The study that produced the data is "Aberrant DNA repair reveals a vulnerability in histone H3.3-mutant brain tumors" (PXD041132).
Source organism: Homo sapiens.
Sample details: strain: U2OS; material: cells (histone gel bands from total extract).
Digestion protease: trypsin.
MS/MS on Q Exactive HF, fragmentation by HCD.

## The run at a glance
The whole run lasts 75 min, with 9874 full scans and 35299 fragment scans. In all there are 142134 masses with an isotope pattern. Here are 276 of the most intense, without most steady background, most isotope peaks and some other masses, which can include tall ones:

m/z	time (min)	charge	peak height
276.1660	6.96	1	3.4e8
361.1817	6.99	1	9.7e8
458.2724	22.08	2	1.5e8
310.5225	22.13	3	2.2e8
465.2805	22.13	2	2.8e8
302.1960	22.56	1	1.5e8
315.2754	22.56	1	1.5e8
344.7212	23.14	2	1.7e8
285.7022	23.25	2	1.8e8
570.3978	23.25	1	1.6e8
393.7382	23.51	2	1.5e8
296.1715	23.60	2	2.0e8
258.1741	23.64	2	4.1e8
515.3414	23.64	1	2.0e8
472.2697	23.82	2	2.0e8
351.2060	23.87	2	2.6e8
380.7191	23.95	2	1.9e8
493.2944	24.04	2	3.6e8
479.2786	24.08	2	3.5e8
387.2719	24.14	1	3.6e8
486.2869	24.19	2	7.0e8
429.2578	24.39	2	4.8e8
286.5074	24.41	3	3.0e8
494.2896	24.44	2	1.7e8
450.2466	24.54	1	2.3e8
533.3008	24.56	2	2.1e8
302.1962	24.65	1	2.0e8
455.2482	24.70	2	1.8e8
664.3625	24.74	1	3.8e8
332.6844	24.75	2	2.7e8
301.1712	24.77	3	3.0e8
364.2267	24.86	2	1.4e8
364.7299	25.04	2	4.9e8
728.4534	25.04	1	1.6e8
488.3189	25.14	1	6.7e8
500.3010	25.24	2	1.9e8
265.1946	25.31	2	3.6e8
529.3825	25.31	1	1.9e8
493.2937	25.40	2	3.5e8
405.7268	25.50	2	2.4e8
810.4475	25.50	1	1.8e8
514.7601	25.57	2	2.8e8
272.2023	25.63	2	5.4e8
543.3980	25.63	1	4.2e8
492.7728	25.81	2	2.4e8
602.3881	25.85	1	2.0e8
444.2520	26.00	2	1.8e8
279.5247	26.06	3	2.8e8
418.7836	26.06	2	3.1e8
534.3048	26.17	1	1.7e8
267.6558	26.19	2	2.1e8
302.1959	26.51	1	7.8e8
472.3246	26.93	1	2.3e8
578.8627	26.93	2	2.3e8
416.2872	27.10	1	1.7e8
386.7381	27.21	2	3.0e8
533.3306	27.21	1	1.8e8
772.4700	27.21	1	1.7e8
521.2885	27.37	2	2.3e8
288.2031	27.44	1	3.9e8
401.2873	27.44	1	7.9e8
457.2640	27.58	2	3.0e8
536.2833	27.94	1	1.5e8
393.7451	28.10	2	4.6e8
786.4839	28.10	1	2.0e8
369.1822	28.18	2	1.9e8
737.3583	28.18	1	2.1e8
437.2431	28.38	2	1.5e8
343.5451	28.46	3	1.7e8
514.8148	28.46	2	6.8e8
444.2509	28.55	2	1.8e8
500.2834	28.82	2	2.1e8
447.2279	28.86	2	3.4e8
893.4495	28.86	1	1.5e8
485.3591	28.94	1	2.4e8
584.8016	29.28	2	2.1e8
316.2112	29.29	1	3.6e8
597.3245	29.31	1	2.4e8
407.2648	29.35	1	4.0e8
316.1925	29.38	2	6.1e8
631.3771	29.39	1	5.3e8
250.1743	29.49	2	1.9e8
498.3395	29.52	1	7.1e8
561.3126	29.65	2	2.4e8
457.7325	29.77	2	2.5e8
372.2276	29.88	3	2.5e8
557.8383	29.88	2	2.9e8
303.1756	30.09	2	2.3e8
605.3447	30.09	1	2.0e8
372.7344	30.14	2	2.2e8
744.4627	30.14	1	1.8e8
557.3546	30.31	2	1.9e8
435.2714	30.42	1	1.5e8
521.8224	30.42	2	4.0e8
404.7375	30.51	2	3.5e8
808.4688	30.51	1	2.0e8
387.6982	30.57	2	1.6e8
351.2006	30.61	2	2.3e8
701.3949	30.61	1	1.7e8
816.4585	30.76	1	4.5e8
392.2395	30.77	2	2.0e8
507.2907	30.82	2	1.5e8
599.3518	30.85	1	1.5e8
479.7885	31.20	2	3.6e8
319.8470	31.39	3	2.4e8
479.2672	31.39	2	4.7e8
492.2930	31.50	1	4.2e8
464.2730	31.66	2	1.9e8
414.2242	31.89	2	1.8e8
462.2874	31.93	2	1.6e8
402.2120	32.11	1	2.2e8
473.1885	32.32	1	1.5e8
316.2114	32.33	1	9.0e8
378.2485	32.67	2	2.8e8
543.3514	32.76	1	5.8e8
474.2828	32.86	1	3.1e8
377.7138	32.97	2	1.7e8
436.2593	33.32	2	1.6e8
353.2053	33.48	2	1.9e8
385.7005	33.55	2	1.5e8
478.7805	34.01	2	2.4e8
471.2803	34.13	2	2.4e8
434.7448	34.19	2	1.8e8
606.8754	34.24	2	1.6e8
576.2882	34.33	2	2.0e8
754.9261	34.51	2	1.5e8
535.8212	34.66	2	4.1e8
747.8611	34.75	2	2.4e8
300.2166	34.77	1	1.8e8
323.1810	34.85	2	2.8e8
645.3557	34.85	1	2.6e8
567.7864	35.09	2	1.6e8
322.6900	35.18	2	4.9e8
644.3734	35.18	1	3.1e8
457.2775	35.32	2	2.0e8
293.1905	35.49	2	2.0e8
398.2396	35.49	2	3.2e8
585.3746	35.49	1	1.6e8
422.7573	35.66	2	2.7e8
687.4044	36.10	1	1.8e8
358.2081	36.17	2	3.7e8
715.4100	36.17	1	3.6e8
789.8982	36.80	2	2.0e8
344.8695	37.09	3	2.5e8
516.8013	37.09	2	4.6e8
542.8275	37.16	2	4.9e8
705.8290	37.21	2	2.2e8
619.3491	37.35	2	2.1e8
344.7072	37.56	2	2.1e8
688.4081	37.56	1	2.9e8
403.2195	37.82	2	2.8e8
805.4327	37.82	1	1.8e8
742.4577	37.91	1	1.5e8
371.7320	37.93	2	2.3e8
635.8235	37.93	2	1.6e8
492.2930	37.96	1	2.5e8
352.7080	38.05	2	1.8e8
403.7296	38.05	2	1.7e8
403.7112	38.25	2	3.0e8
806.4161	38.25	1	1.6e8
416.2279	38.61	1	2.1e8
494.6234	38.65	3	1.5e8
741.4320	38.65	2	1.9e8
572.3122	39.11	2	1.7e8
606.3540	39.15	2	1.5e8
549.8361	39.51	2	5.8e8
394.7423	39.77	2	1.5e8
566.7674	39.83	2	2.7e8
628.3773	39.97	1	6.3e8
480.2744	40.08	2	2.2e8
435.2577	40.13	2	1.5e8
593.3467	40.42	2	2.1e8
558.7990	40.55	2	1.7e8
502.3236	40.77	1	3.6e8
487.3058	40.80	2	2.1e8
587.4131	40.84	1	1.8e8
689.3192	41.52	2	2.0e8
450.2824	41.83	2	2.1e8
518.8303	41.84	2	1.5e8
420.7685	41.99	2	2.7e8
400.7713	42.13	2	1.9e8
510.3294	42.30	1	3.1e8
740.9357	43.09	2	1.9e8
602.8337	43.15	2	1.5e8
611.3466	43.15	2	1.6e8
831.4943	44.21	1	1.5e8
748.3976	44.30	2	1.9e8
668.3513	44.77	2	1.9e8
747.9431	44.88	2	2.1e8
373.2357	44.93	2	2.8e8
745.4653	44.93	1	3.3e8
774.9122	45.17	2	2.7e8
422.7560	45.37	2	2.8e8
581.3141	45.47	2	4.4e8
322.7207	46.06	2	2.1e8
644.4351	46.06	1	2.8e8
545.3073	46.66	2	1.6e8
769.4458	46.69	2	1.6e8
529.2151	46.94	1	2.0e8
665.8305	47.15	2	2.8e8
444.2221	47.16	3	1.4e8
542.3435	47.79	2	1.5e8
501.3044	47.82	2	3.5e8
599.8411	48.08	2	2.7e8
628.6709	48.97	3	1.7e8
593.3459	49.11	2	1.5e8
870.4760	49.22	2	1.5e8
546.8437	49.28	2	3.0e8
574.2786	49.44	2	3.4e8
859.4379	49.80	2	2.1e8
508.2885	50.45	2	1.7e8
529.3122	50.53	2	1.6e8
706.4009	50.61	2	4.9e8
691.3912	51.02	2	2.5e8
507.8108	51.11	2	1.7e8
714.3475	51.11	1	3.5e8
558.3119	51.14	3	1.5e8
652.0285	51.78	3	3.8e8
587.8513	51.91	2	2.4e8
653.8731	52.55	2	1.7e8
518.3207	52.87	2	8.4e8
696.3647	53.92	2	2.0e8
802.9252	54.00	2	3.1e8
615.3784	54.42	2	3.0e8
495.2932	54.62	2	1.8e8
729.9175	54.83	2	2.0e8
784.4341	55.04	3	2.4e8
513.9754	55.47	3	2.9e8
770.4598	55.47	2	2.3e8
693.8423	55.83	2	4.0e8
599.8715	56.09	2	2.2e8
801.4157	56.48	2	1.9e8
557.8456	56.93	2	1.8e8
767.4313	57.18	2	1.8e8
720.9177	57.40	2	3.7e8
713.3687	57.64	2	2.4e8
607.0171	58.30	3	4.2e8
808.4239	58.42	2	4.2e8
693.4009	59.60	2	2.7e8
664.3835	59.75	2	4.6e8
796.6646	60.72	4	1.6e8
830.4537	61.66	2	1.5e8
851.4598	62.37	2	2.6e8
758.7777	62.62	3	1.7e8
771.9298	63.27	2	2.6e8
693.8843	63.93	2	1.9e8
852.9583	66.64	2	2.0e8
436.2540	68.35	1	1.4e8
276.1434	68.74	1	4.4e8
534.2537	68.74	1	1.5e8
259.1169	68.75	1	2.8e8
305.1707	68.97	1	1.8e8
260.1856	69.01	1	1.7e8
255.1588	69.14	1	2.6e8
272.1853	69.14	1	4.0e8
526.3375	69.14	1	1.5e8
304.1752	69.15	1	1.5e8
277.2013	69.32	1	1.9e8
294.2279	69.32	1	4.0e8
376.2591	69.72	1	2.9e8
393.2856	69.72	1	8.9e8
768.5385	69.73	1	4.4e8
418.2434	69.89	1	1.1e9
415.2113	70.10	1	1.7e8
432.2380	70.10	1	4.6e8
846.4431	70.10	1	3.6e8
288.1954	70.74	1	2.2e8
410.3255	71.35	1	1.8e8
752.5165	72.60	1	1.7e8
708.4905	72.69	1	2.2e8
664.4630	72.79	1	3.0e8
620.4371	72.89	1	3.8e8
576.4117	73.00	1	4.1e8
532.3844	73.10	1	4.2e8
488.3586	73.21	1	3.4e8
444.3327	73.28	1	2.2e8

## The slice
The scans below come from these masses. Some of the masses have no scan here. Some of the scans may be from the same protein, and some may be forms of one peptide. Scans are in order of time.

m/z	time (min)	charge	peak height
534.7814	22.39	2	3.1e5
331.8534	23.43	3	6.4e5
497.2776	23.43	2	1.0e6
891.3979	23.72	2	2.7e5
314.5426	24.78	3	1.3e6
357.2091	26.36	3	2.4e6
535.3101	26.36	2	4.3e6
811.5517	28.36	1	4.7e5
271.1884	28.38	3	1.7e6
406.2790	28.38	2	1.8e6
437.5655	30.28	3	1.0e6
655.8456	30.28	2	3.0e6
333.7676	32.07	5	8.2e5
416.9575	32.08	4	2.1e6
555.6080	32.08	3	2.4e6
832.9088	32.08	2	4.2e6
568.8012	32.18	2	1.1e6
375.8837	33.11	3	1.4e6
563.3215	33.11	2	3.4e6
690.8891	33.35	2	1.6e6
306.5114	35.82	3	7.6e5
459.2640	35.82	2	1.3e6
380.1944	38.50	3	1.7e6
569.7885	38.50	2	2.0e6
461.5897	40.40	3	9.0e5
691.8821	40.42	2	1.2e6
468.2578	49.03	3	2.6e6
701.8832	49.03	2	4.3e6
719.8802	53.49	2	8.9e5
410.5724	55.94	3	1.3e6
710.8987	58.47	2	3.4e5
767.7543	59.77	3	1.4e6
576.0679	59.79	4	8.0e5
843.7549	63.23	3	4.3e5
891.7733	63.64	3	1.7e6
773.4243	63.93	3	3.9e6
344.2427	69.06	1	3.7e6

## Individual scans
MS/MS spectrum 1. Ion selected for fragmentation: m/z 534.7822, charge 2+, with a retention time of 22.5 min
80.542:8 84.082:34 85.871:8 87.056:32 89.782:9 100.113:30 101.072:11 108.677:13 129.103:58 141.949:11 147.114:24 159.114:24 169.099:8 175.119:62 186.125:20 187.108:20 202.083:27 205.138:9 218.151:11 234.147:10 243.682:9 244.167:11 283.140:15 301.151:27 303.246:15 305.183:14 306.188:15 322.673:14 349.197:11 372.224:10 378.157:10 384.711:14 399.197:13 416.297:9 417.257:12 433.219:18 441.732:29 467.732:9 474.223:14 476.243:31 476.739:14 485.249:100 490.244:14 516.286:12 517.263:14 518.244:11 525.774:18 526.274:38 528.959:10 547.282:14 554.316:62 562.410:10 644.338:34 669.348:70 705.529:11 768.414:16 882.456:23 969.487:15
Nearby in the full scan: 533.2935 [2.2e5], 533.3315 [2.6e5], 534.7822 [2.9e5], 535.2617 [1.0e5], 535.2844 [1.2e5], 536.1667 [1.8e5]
Hits:
* VSNVDHNKR (near certain, 99%)
Ions assigned:
imm K-NH3 84.082
imm N 87.056
a2 159.114
b2-H2O 169.099
y1 175.119
b2 187.108
internal SN 202.083
b3-H2O 283.140
b3 301.151
y6++ 384.711
y3 417.257
y7-NH3++ 433.219
y7++ 441.732
y8-H2O++ 476.243
y8-NH3++ 476.739
y8++ 485.249
parent-H2O++ 525.774
parent-NH3++ 526.274
y4 554.316
y5 669.348
y6 768.414
y7 882.456
y8 969.487

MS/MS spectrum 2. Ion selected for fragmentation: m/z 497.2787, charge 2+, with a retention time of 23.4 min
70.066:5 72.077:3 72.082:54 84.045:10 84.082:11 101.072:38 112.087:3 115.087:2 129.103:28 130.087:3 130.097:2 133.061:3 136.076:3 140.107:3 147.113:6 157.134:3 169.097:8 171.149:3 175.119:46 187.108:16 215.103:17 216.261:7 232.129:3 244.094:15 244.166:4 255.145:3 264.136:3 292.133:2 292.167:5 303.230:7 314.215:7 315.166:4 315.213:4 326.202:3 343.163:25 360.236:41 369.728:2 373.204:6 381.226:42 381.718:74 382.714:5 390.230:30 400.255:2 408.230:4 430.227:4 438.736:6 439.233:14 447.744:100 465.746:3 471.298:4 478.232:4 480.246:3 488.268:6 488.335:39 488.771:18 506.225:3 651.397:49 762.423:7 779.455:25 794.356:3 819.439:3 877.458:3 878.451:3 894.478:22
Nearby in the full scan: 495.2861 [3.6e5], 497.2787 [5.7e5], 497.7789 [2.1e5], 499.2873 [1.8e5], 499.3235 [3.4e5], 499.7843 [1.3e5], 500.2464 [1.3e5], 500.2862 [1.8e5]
Hits:
* VDQYKGKR (near certain, 99%)
Ions assigned:
imm V 72.082
imm Q-NH3 84.045
imm K-NH3 84.082
imm Q 101.072
imm R-NH3 112.087
imm Y 136.076
y1 175.119
a2 187.108
b2 215.103
internal DQ 244.094
internal QY-CO 264.136
internal QY 292.133
internal YK 292.167
a3 315.166
y5++ 326.202
b3 343.163
y3 360.236
y6-NH3++ 381.718
y6++ 390.230
y7-H2O++ 438.736
y7-NH3++ 439.233
y7++ 447.744
a4 478.232
parent-H2O++ 488.268
y4 488.335
b4 506.225
y5 651.397
y6-NH3 762.423
y6 779.455
b7 819.439
y7-NH3 877.458
y7 894.478

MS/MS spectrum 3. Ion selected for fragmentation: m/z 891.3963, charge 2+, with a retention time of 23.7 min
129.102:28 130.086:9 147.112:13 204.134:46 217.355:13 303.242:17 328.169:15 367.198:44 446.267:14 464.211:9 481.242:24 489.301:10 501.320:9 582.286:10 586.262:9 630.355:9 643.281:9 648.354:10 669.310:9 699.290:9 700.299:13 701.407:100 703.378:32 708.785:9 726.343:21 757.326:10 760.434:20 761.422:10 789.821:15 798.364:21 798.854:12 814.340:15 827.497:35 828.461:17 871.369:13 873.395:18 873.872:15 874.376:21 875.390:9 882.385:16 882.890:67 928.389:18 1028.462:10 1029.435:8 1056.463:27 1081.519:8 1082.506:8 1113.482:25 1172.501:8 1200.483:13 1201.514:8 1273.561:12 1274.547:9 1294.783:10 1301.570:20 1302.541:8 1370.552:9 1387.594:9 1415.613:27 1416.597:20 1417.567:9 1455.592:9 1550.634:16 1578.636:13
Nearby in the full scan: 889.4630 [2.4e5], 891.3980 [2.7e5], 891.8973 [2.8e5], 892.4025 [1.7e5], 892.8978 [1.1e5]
Hits:
* GNRGSGGGGGGGGQGSTNYGK (near certain, 99%)
Ions assigned:
y1-H2O 129.102
y1-NH3 130.086
y1 147.112
y2 204.134
b3 328.169
y3 367.198
y4-NH3 464.211
y4 481.242
y5 582.286
b7 586.262
b8 643.281
y6 669.310
b18-H2O++ 699.290
b9 700.299
y7 726.343
b10 757.326
b19++ 789.821
b11 814.340
b12 871.369
parent-H2O++ 882.385
parent-NH3++ 882.890
b13 928.389
b14 1056.463
y12 1082.506
b15 1113.482
a16 1172.501
b16 1200.483
b17 1301.570
a18 1387.594
b18 1415.613
b19 1578.636

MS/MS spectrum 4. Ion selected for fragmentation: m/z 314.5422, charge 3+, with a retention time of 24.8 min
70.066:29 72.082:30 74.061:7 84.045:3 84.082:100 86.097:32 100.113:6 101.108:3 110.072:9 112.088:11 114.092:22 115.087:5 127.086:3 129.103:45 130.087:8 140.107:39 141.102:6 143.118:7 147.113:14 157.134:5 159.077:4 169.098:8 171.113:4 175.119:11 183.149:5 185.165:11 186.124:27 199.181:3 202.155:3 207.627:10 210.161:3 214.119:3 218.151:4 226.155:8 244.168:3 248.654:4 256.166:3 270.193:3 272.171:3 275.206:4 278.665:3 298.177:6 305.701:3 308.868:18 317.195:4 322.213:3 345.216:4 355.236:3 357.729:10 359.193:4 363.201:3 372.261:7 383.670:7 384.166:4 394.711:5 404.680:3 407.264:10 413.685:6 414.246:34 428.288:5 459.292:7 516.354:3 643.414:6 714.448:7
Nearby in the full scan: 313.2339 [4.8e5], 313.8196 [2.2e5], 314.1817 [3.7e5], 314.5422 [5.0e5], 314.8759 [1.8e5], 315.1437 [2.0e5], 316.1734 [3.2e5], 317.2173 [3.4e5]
Hits: no confident match

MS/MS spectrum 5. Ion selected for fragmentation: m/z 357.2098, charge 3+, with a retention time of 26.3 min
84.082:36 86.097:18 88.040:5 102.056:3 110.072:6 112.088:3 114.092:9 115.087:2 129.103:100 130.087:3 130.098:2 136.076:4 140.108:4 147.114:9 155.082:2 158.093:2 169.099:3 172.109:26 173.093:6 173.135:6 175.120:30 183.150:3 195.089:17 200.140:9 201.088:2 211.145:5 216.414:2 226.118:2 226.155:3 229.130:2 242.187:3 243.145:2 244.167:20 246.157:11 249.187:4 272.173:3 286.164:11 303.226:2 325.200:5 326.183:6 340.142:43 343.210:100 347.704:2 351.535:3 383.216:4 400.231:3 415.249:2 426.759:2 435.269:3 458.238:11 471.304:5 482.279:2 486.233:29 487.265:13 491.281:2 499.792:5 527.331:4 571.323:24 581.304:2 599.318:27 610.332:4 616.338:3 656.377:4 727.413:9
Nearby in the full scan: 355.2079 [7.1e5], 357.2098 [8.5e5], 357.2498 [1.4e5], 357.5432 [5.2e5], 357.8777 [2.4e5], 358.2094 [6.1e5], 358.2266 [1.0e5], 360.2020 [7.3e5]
Hits:
* AERELKPAR (near certain, 99%)
Ions assigned:
imm K-NH3 84.082
imm L/I 86.097
imm E 102.056
imm R-NH3 112.088
y1-NH3 158.093
internal PA 169.099
y3++ 172.109
a2 173.093
y1 175.120
b2 201.088
internal KP 226.155
y2-NH3 229.130
internal LK 242.187
y2 246.157
y3-H2O 325.200
y3-NH3 326.183
y3 343.210
parent-NH3+++ 351.535
y7-NH3++ 426.759
y7++ 435.269
a4 458.238
y4 471.304
b4 486.233
y8-NH3++ 491.281
y8++ 499.792
internal RELK 527.331
a5 571.323
b5-H2O 581.304
b5 599.318
b6 727.413

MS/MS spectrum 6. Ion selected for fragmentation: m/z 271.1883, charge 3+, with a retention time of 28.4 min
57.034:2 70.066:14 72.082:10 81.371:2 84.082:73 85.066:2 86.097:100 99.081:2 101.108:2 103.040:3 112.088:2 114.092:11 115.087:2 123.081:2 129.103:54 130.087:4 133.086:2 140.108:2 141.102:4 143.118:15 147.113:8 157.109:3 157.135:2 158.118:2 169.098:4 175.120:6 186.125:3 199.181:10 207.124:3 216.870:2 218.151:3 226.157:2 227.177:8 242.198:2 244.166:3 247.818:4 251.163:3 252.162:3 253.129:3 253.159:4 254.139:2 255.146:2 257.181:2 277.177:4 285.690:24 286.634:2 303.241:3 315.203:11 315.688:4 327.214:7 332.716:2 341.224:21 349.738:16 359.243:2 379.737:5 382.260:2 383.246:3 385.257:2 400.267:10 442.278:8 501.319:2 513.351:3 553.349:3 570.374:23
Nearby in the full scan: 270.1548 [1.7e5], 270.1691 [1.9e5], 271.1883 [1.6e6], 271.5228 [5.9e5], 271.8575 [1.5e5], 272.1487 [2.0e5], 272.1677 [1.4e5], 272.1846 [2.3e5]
Hits:
* LKGIRPK (near certain, 99%)
Ions assigned:
imm P 70.066
imm K-NH3 84.082
imm L/I 86.097
imm K 101.108
imm R-NH3 112.088
y1-H2O 129.103
y1-NH3 130.087
b3-H2O++ 141.102
y1 147.113
internal KG 186.125
y2-H2O 226.157
y2 244.166
y4++ 257.181
y5-NH3++ 277.177
y5++ 285.690
internal GIR 327.214
y6-NH3++ 341.224
y6++ 349.738
y3 400.267
y4 513.351
y5-NH3 553.349
y5 570.374

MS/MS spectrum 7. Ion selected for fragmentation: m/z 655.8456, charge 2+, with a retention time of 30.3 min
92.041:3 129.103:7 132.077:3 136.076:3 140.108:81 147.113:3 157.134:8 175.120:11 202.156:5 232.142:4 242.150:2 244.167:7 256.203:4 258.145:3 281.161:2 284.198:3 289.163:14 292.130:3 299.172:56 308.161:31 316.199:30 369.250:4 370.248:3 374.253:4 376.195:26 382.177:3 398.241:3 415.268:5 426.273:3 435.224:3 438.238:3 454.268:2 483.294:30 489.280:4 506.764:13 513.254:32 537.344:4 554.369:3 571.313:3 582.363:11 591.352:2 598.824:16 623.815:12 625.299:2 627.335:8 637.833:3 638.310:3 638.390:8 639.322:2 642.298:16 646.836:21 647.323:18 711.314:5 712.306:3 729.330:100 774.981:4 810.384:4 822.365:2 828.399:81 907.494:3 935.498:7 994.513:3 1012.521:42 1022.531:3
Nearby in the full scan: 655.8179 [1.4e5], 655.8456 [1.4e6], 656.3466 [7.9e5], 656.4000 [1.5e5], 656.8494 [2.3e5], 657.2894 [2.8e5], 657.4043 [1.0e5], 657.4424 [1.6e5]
Hits:
* GGK(+56.03)K(+56.03)VSEHSGGR (very likely, 90%)
Ions assigned:
y1 175.120
y2 232.142
internal GK(+56.03) 242.150
internal K(+56.03)V-CO 256.203
b3-H2O 281.161
internal K(+56.03)V 284.198
y3 289.163
b3 299.172
internal K(+56.03)K(+56.03) 369.250
y4 376.195
internal GK(+56.03)K(+56.03) 426.273
b4 483.294
y9++ 506.764
y5 513.254
a5 554.369
b5 582.363
y10++ 598.824
y11++ 627.335
y6 642.298
parent-H2O++ 646.836
y7-H2O 711.314
y7-NH3 712.306
y7 729.330
y8-H2O 810.384
y8 828.399
b8 935.498
y9-H2O 994.513
y9 1012.521
b9 1022.531

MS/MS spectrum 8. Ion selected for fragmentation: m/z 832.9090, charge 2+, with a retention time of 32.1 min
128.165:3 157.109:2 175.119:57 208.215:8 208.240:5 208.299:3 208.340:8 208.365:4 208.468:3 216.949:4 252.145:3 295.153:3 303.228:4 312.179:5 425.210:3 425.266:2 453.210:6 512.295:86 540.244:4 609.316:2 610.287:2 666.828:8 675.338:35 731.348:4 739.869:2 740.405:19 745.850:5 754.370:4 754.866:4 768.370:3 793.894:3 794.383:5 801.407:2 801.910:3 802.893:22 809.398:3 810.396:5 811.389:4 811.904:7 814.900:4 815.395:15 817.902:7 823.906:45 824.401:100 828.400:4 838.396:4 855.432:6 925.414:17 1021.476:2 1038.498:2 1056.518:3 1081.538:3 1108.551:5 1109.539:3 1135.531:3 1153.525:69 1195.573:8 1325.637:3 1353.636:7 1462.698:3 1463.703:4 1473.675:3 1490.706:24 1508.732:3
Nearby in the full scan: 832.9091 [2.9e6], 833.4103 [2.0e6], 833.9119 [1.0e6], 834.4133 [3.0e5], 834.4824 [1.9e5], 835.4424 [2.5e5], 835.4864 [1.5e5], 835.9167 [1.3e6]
Hits:
* VSEHSGGRDLDSLHR (near certain, 99%)
Ions assigned:
y1-H2O 157.109
y1 175.119
y2-NH3 295.153
y2 312.179
y3 425.266
b4 453.210
y4 512.295
b5 540.244
y5-H2O 609.316
y5-NH3 610.287
y12-NH3++ 666.828
y12++ 675.338
y13-NH3++ 731.348
y13++ 739.869
y6 740.405
b14++ 745.850
b8 810.396
parent-H2O++ 823.906
parent-NH3++ 824.401
y7 855.432
b9 925.414
b10-NH3 1021.476
b10 1038.498
y10-NH3 1108.551
b11 1153.525
y11-NH3 1195.573
b13 1353.636
a14 1462.698
a14 13C 1463.703
b14-NH3 1473.675
b14 1490.706

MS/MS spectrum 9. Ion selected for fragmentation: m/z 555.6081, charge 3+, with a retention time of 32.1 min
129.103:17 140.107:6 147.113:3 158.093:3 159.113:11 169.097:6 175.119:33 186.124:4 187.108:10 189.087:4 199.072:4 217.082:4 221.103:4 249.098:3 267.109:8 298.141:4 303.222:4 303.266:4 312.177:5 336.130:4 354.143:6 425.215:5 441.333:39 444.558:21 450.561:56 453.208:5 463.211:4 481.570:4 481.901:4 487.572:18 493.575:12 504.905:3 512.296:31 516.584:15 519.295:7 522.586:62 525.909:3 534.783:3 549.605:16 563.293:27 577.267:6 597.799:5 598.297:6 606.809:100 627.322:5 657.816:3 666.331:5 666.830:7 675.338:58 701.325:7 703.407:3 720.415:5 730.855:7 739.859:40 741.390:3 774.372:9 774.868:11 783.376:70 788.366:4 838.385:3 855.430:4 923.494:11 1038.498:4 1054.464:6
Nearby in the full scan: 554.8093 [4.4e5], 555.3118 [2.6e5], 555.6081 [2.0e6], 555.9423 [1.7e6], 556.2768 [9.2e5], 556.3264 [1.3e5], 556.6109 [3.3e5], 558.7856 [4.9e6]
Same neutral mass as scan 8, at another charge and at about the same time. Recurring here: that scan's b4, b10, y1, y2, y4, y7, y12++ and y13++.
Hits:
* VSEHSGGRDLDSLHR (near certain, 99%)
Ions assigned:
y1-NH3 158.093
a2 159.113
b2-H2O 169.097
y1 175.119
b2 187.108
internal SE-CO 189.087
internal SE-H2O 199.072
internal SE 217.082
internal EH-H2O 249.098
internal EH 267.109
b3-H2O 298.141
y2 312.177
internal SEH-H2O 336.130
internal SEH 354.143
a4 425.215
y12+++ 450.561
b4 453.208
b9++ 463.211
y13+++ 493.575
y4 512.296
y14+++ 522.586
y9++ 534.783
parent-H2O+++ 549.605
y10++ 563.293
b11++ 577.267
y11-H2O++ 597.799
y11-NH3++ 598.297
y11++ 606.809
y5 627.322
y12-H2O++ 666.331
y12-NH3++ 666.830
y12++ 675.338
y13-H2O++ 730.855
y13++ 739.859
y14-H2O++ 774.372
y14-NH3++ 774.868
y14++ 783.376
y7 855.430
b10 1038.498

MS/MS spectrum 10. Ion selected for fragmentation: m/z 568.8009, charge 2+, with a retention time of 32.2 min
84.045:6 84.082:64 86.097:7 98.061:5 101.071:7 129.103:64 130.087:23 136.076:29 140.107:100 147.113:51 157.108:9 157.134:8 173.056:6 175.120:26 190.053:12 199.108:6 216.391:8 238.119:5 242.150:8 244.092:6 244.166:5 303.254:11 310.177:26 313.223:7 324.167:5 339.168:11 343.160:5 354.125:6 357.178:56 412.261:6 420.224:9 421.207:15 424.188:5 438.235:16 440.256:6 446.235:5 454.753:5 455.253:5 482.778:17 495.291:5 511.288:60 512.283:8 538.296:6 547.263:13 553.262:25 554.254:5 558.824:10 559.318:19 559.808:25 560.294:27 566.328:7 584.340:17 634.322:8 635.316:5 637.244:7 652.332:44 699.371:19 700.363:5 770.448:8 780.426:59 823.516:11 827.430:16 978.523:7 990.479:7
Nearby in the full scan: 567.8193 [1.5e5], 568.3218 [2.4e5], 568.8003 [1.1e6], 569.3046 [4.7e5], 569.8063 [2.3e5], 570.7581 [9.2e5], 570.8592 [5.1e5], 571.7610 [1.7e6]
Hits:
* DGK(+56.03)KVDQYK (very likely, 90%)
Ions assigned:
imm Q-NH3 84.045
imm K-NH3 84.082
imm Q 101.071
y1-H2O 129.103
y1-NH3 130.087
imm Y 136.076
y1 147.113
b2 173.056
internal GK(+56.03) 242.150
internal DQ 244.092
y2 310.177
internal K(+56.03)K 313.223
b3-H2O 339.168
internal VDQ 343.160
b3 357.178
y3-H2O 420.224
y3-NH3 421.207
y3 438.235
y7++ 482.778
y8++ 511.288
y4 553.262
parent-NH3++ 560.294
b5-H2O 566.328
b5 584.340
y5-H2O 634.322
y5 652.332
b6 699.371
y6 780.426
b7 827.430

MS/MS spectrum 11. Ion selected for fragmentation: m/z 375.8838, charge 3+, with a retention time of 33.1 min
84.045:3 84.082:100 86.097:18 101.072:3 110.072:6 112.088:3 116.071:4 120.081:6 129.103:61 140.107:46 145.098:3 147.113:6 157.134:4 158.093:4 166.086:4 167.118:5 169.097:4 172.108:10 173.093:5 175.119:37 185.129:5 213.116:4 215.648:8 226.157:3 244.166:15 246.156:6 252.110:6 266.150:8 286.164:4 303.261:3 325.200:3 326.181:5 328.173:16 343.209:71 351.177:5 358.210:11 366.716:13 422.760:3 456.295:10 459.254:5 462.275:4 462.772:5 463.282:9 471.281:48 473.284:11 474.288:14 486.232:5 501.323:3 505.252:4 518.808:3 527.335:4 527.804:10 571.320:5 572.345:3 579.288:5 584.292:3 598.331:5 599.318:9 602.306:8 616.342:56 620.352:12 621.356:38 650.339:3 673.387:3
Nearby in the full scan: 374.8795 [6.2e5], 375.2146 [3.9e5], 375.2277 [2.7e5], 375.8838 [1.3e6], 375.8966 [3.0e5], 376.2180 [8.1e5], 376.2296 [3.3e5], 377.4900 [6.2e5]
Compared with scan 5, the neutral mass is about 56.02 Da heavier. Recurring here: that scan's b4, b5, y1, y2, y3 and y3++. Shifted by that mass, divided by the ion's charge: scan 5's y4 to 527.335, y7++ to 463.282, y8++ to 527.804.
Hits:
* AERELK(+56.03)PAR (very likely, 90%)
Ions assigned:
imm E-H2O 84.045
imm L/I 86.097
imm R-NH3 112.088
y1-NH3 158.093
y3++ 172.108
a2 173.093
y1 175.119
y2 246.156
y3-H2O 325.200
y3-NH3 326.181
y3 343.209
y7++ 463.282
b4 486.232
y4 527.335
y8++ 527.804
a5 571.320
b5 599.318

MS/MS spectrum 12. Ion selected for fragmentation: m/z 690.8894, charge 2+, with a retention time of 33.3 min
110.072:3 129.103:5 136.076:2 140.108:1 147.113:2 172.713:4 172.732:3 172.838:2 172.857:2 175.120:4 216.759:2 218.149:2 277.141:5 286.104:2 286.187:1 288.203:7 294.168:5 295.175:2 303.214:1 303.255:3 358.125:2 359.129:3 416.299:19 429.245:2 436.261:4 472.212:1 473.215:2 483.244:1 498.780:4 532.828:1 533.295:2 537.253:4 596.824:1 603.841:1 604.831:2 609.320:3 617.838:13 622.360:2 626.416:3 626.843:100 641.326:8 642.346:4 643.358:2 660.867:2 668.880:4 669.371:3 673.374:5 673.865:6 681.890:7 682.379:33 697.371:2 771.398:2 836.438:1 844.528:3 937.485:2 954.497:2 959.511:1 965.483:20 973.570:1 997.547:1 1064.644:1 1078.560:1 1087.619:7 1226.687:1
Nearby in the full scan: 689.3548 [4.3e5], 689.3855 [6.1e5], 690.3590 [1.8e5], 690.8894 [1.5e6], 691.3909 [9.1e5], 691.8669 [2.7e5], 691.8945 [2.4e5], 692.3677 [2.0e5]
Hits:
* HRNEVTVELRK (near certain, 99%)
Ions assigned:
imm H 110.072
y1-H2O 129.103
y1 147.113
b2-NH3 277.141
y2-NH3 286.187
b2 294.168
y2 303.214
y3 416.299
b8++ 483.244
b4 537.253
b10-NH3++ 609.320
b10++ 617.838
y10++ 622.360
parent-H2O++ 681.890
parent-NH3++ 682.379
b7 836.438
y7 844.528
a8 937.485
b8 965.483
y8 973.570
b9 1078.560
y9 1087.619
y10-NH3 1226.687

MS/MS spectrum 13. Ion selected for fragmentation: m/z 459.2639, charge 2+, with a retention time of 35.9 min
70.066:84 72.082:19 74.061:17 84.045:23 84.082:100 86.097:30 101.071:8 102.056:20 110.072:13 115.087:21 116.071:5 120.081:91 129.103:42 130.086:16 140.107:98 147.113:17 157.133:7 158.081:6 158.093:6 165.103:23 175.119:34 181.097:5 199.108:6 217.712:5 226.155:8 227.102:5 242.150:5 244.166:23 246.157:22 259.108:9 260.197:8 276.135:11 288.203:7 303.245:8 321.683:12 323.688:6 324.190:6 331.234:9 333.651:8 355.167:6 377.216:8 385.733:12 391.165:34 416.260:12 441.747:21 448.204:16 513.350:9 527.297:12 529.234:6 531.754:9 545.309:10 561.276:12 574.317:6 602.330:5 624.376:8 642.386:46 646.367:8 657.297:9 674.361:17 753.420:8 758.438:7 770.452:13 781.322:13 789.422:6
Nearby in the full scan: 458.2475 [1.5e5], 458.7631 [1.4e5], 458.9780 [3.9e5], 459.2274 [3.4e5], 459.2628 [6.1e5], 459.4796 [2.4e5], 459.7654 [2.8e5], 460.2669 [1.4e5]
Hits:
* FQERLPK (near certain, 99%)
Ions assigned:
imm P 70.066
imm E-H2O 84.045
imm K-NH3 84.082
imm L/I 86.097
imm Q 101.071
imm E 102.056
imm F 120.081
y1-H2O 129.103
y1-NH3 130.086
y1 147.113
y2-H2O 226.155
y2 244.166
b2-NH3 259.108
b2 276.135
y6-NH3++ 377.216
y6++ 385.733
y4 513.350
internal QERL 527.297
b4 561.276
y5-H2O 624.376
y5 642.386
a5 646.367
b5 674.361
y6-NH3 753.420
y6 770.452

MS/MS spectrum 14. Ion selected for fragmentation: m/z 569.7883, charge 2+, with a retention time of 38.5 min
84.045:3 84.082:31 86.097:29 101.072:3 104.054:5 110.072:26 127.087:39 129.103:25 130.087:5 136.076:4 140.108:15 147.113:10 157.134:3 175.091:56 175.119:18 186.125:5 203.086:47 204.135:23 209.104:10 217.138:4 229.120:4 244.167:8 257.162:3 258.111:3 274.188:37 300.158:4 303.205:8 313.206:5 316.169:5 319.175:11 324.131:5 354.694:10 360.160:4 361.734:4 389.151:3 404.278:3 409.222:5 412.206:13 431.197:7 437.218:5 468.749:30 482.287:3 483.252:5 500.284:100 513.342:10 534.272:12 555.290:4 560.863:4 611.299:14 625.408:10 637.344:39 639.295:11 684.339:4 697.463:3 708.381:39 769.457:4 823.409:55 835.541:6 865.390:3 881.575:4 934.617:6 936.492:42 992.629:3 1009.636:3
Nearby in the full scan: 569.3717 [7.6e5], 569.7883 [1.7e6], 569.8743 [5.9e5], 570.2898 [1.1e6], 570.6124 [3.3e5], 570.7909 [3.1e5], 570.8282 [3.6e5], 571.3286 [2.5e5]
Hits:
* AMLDAHPEVR (near certain, 99%)
Ions assigned:
imm E-H2O 84.045
imm L/I 86.097
imm M 104.054
imm H 110.072
a2 175.091
y1 175.119
b2 203.086
internal AH 209.104
internal LD 229.120
y2-NH3 257.162
y2 274.188
internal LDA 300.158
b3 316.169
y5++ 319.175
internal DAH 324.131
y6++ 354.694
internal MLD 360.160
y7++ 412.206
b4 431.197
internal LDAH 437.218
y8++ 468.749
y4 500.284
y9++ 534.272
a6 611.299
y5 637.344
b6 639.295
y6 708.381
y7 823.409
b8 865.390
y8 936.492

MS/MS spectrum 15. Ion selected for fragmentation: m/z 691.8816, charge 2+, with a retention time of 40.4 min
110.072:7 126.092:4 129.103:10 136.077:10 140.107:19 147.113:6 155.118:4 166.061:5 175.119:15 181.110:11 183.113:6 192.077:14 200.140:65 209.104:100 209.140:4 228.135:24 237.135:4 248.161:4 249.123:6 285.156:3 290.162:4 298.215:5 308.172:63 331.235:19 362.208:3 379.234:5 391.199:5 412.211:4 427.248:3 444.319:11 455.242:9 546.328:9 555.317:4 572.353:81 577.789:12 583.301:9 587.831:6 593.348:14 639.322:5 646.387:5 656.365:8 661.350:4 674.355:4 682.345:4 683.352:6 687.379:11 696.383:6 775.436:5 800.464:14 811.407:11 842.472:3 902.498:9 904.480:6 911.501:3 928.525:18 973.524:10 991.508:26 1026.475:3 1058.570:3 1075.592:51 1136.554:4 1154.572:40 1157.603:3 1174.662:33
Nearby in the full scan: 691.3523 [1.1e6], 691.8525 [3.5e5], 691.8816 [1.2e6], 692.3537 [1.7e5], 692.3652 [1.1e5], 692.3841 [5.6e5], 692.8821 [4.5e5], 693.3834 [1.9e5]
Hits:
* AHVFQIDPATKR (near certain, 99%)
Ions assigned:
imm H 110.072
y1 175.119
a2 181.110
b2 209.104
internal HV-CO 209.140
internal HV 237.135
b3-H2O 290.162
b3 308.172
a4 427.248
b4 455.242
y5 572.353
b5 583.301
y10++ 587.831
y11++ 656.365
y6 687.379
b6 696.383
y7 800.464
b7 811.407
y8-NH3 911.501
y8 928.525
y9-NH3 1058.570
y9 1075.592
y10 1174.662

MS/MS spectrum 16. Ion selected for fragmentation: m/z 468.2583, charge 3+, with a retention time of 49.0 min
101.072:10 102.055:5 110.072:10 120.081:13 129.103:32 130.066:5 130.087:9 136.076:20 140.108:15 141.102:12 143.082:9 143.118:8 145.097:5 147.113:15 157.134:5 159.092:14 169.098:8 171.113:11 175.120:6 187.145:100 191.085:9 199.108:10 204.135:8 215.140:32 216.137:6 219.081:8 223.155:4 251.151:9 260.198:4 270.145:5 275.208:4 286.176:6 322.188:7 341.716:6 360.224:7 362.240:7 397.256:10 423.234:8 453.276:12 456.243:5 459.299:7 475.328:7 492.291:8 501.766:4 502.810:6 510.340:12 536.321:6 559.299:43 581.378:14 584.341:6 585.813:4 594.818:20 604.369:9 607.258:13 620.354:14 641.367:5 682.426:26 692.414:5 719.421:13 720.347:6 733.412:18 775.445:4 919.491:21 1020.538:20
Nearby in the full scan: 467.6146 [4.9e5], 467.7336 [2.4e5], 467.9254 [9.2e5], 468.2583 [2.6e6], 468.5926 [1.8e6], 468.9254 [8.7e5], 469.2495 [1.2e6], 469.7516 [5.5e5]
Hits:
* TLAPTWEELSKK (near certain, 99%)
Ions assigned:
imm E 102.055
y1-H2O 129.103
y1-NH3 130.087
internal AP-CO 141.102
y1 147.113
imm W 159.092
internal AP 169.098
internal PT-CO 171.113
a2 187.145
internal PT 199.108
b2 215.140
internal SK 216.137
internal APT 270.145
y2 275.208
b3 286.176
y3 362.240
y4 475.328
y8-H2O++ 501.766
y9++ 559.299
y10-H2O++ 585.813
y10++ 594.818
y5 604.369
y6 733.412
y7 919.491
y8 1020.538

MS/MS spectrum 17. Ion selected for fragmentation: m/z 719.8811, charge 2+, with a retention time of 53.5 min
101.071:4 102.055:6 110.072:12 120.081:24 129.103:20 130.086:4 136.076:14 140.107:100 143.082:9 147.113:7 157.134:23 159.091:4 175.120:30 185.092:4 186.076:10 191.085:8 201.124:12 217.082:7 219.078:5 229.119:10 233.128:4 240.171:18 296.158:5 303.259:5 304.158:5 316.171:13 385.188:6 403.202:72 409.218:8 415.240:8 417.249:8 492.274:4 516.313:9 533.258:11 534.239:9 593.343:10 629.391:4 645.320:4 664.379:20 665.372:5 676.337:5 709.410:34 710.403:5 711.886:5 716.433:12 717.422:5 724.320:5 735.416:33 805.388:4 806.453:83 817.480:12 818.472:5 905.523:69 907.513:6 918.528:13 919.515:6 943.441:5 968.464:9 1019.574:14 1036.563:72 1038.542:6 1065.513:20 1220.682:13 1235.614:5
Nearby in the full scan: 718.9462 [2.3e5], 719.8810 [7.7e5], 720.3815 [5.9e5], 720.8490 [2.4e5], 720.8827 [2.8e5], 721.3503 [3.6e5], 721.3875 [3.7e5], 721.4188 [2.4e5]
Hits:
* SMK(+56.03)MVAAAK(+56.03)YAR (very likely, 90%)
Ions assigned:
imm Y 136.076
internal AA 143.082
y1 175.120
a2 191.085
b2 219.078
internal MK(+56.03) 316.171
b3-H2O 385.188
b3 403.202
y3 409.218
internal K(+56.03)MV 415.240
b4 534.239
y4 593.343
y5 664.379
y6 735.416
y7 806.453
y8 905.523
y9 1036.563
y10 1220.682

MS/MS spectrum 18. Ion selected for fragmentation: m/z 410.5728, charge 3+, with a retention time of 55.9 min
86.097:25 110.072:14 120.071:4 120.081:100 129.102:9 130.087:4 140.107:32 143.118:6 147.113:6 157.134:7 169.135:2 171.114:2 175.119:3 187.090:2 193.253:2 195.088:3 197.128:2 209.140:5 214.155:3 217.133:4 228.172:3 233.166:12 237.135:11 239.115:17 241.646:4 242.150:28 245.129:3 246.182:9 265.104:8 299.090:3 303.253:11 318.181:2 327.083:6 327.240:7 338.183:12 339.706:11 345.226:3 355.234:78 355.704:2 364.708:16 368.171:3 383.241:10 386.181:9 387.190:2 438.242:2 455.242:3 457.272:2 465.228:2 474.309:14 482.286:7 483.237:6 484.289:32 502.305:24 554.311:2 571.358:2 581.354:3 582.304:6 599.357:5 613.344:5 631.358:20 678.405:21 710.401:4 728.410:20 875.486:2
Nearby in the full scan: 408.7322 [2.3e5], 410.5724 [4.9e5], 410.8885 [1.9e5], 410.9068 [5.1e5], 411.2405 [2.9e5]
Hits:
* K(+56.03)GLFPFTHVK (likely, 80%)
* (+56.03)-KGLFPFTHVK (long shot, 10%)
Ions assigned for the leading candidate:
imm L/I 86.097
imm H 110.072
imm F 120.081
y1-H2O 129.102
y1-NH3 130.087
internal GL-CO 143.118
y1 147.113
a1 157.134
internal GL 171.114
internal HV-CO 209.140
a2 214.155
internal FP-CO 217.133
y2-H2O 228.172
internal HV 237.135
internal TH 239.115
b2 242.150
internal FP 245.129
y2 246.182
internal GLF 318.181
a3 327.240
internal THV 338.183
b3 355.234
y6-H2O++ 355.704
y6++ 364.708
internal FTH-H2O 368.171
y3 383.241
internal FTH 386.181
y7++ 438.242
a4 474.309
internal PFTH 483.237
y4 484.289
b4 502.305
a5 571.358
internal PFTHV 582.304
b5 599.357
y5-H2O 613.344
y5 631.358
y6-H2O 710.401
y6 728.410
y7 875.486

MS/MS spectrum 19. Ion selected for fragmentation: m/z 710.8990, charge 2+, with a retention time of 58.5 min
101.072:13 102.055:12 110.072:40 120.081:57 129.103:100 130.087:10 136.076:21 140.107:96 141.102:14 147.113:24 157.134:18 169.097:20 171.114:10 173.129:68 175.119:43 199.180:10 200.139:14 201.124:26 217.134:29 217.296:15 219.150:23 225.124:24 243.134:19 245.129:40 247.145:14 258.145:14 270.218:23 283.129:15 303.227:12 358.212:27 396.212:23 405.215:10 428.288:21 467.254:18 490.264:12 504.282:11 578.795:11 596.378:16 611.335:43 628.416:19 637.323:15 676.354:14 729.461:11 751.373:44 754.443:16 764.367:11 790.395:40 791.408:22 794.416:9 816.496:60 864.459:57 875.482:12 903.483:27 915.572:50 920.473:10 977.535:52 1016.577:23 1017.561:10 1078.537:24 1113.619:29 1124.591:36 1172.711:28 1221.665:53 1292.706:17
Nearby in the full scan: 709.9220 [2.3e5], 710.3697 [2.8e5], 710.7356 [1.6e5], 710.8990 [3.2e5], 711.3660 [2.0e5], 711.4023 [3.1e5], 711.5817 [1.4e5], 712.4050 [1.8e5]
Hits:
* KAPFLLNFSVER (near certain, 99%)
Ions assigned:
imm E 102.055
imm F 120.081
y1 175.119
b2 200.139
internal PFL 358.212
y4 490.264
y10++ 611.335
y6 751.373
y7 864.459
y8 977.535
y10 1221.665
y11 1292.706

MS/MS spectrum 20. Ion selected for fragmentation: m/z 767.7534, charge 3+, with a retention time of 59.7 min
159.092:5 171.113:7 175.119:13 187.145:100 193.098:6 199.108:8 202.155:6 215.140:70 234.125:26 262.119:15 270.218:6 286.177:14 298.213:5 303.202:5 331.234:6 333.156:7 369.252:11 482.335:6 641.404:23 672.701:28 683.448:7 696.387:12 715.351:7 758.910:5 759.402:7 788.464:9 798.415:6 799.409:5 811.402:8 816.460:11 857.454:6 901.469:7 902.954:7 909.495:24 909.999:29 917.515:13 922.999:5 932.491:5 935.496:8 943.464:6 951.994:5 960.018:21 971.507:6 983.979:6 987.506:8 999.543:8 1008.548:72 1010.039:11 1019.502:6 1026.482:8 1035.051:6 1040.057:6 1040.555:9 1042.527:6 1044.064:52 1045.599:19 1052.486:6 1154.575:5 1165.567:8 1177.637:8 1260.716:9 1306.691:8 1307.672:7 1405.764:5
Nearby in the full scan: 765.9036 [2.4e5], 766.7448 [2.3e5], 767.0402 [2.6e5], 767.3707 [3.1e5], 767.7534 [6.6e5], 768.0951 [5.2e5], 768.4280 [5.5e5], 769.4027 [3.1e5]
Against scan 16, this peptide measures about 898.49 Da heavier. The peaks in common include scan 16's b2 and b3. Moved by the same mass, divided by the ion's charge: that scan's y1 to 1045.599 (y10 here), y3 to 1260.716 (y12 here), y9++ to 1008.548 (y18++ here), y10++ to 1044.064 (y19++ here).
Hits:
* TLAPTWEELSKKEFPGLAGVK (near certain, 99%)
Ions assigned:
imm W 159.092
internal GL 171.113
a2 187.145
internal PT 199.108
b2 215.140
b3 286.177
y3 303.202
y7 641.404
y18+++ 672.701
y8 788.464
b7 799.409
y15++ 816.460
y16++ 909.495
y16++ 13C 909.999
y9 917.515
y17++ 960.018
y18-H2O++ 999.543
y18++ 1008.548
y19-H2O++ 1035.051
y19++ 1044.064
y10 1045.599
y12 1260.716

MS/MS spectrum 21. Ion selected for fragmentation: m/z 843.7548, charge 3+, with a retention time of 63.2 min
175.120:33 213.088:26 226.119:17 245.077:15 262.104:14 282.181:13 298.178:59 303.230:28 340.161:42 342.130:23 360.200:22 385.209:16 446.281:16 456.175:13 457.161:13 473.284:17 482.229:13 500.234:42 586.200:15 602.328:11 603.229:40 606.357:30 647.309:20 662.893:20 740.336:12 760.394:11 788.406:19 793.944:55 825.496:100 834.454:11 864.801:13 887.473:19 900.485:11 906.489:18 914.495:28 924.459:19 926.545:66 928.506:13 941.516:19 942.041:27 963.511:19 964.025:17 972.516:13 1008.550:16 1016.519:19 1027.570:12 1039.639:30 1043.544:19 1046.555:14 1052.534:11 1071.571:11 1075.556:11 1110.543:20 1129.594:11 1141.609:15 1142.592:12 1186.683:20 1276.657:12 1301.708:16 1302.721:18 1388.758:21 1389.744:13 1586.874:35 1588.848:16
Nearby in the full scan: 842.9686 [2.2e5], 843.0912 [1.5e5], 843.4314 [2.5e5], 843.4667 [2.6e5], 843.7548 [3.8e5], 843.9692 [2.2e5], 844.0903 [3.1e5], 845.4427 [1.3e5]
Hits:
* KGLFPFTHVK(+56.03)IFDPQNPDENE picked at isotope +1 (toss-up, 40%)
Ions assigned:
y2-NH3 245.077
y2 262.104
b3-NH3 282.181
internal PQN 340.161
internal PDE 342.130
b4 446.281
internal NPDE 456.175
y5-NH3 586.200
y5 603.229
b10++ 606.357
b11++ 662.893
b13++ 793.944
b15++ 906.489
b8 928.506
b16++ 963.511
b9 1027.570
b13 1586.874

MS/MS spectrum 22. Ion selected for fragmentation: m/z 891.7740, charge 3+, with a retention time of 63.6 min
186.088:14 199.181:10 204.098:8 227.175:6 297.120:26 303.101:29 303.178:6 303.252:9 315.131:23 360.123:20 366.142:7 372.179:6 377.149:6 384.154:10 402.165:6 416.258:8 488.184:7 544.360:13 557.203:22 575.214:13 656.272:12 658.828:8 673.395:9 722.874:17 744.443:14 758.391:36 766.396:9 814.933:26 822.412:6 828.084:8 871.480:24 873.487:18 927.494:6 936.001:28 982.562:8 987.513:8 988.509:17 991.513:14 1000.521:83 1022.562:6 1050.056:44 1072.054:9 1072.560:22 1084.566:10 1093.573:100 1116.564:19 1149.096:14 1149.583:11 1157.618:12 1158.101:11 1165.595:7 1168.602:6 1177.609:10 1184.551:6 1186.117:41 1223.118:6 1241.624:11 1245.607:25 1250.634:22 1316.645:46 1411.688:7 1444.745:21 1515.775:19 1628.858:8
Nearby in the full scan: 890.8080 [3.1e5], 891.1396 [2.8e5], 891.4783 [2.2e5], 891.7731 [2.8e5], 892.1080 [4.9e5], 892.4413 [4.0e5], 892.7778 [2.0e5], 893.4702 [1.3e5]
Hits:
* (+42.01)-MEGQSVEELLAKAEQDEAEKLQR (near certain, 99%)
Ions assigned:
internal GQ 186.088
internal LL-CO 199.181
internal LL 227.175
internal EGQ-H2O 297.120
b2 303.101
y2 303.178
internal EGQ 315.131
b3 360.123
internal EEL 372.179
internal EGQS 402.165
y3 416.258
b4 488.184
y4 544.360
b5-H2O 557.203
b5 575.214
b6-H2O 656.272
y11++ 658.828
y5 673.395
y12++ 722.874
y6 744.443
y13++ 758.391
y14++ 814.933
y15++ 871.480
y7 873.487
y16-NH3++ 927.494
y16++ 936.001
y8 988.509
y17-H2O++ 991.513
y17++ 1000.521
y18++ 1050.056
y19-H2O++ 1084.566
y19++ 1093.573
y9 1116.564
y20-NH3++ 1149.096
y20++ 1157.618
y21-NH3++ 1177.609
y21++ 1186.117
y22-H2O++ 1241.624
y10 1245.607
y22++ 1250.634
y11 1316.645
b13-NH3 1411.688
y12 1444.745
y13 1515.775
y14 1628.858

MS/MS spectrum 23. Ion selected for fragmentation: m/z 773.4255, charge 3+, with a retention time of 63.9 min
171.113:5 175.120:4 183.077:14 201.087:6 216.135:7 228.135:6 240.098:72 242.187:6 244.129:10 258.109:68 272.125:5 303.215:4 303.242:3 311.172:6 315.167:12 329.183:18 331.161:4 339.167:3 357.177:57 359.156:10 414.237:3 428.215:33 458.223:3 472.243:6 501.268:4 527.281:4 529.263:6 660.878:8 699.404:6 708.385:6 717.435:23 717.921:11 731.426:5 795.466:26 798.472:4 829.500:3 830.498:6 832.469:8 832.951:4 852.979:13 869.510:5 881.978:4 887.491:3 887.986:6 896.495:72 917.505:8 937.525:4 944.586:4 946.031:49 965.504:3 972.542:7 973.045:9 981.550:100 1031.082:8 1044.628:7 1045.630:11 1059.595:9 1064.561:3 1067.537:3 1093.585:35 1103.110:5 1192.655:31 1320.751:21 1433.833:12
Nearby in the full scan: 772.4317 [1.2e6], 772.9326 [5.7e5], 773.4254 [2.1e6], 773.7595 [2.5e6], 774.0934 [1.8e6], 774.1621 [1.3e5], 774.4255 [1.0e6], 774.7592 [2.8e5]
Hits: unknown

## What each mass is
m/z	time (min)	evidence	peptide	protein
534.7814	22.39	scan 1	VSNVDHNKR	MRPL2
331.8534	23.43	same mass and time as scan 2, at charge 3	VDQYKGKR	TXNDC5
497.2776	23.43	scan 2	VDQYKGKR	TXNDC5
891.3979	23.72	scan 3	GNRGSGGGGGGGGQGSTNYGK	a variant or close relative of HNRNPAB
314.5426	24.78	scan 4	unknown	-
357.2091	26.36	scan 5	AERELKPAR	ATP5F1C
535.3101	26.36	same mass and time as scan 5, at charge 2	AERELKPAR	ATP5F1C
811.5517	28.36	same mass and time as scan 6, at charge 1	LKGIRPK	RRS1
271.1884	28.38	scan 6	LKGIRPK	RRS1
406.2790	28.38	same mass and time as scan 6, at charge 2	LKGIRPK	RRS1
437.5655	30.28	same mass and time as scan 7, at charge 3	GGK(+56.03)K(+56.03)VSEHSGGR	TXNDC5
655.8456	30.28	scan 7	GGK(+56.03)K(+56.03)VSEHSGGR	TXNDC5
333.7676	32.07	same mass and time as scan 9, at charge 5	VSEHSGGRDLDSLHR	TXNDC5
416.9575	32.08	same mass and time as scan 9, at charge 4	VSEHSGGRDLDSLHR	TXNDC5
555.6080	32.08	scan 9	VSEHSGGRDLDSLHR	TXNDC5
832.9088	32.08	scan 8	VSEHSGGRDLDSLHR	TXNDC5
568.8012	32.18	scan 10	DGK(+56.03)KVDQYK	TXNDC5
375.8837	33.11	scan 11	AERELK(+56.03)PAR	ATP5F1C
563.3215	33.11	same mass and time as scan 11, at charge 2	AERELK(+56.03)PAR	ATP5F1C
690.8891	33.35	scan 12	HRNEVTVELRK	KPNA3
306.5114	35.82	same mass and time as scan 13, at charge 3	FQERLPK	RRS1
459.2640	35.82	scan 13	FQERLPK	RRS1
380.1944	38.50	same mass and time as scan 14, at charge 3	AMLDAHPEVR	TPST2
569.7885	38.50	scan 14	AMLDAHPEVR	TPST2
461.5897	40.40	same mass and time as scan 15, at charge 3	AHVFQIDPATKR	HOMER3
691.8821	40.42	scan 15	AHVFQIDPATKR	HOMER3
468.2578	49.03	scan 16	TLAPTWEELSKK	TXNDC5
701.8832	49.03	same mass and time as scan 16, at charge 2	TLAPTWEELSKK	TXNDC5
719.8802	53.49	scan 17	SMK(+56.03)MVAAAK(+56.03)YAR	ATP5F1C
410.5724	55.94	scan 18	K(+56.03)GLFPFTHVK (site uncertain)	CRKL
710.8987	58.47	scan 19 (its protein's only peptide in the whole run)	KAPFLLNFSVER	MTERF3 (rests on one peptide)
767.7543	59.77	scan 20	TLAPTWEELSKKEFPGLAGVK	TXNDC5
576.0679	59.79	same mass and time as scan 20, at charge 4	TLAPTWEELSKKEFPGLAGVK	TXNDC5
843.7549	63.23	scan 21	KGLFPFTHVK(+56.03)IFDPQNPDENE picked at isotope +1 (only a guess)	CRKL, if the peptide is right
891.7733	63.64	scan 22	(+42.01)-MEGQSVEELLAKAEQDEAEKLQR	RRS1
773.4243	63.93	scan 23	unknown	-
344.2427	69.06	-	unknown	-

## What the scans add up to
- Scans 2, 7, 8, 9, 10, 16 and 20: 6 peptides of Thioredoxin domain-containing protein 5 (TXNDC5, Q8NBS9). These scans cover residues 270-281, 355-375 and 404-422 of its 432 residues.
- Scans 5, 11 and 17: 2 peptides of ATP synthase F(1) complex subunit gamma, mitochondrial (ATP5F1C, P36542). These scans cover residues 47-67 of its 298 residues.
- Scans 6, 13 and 22: 3 peptides of Ribosome biogenesis regulatory protein homolog (RRS1, Q15050). These scans cover residues 1-23, 120-126 and 235-241 of its 365 residues.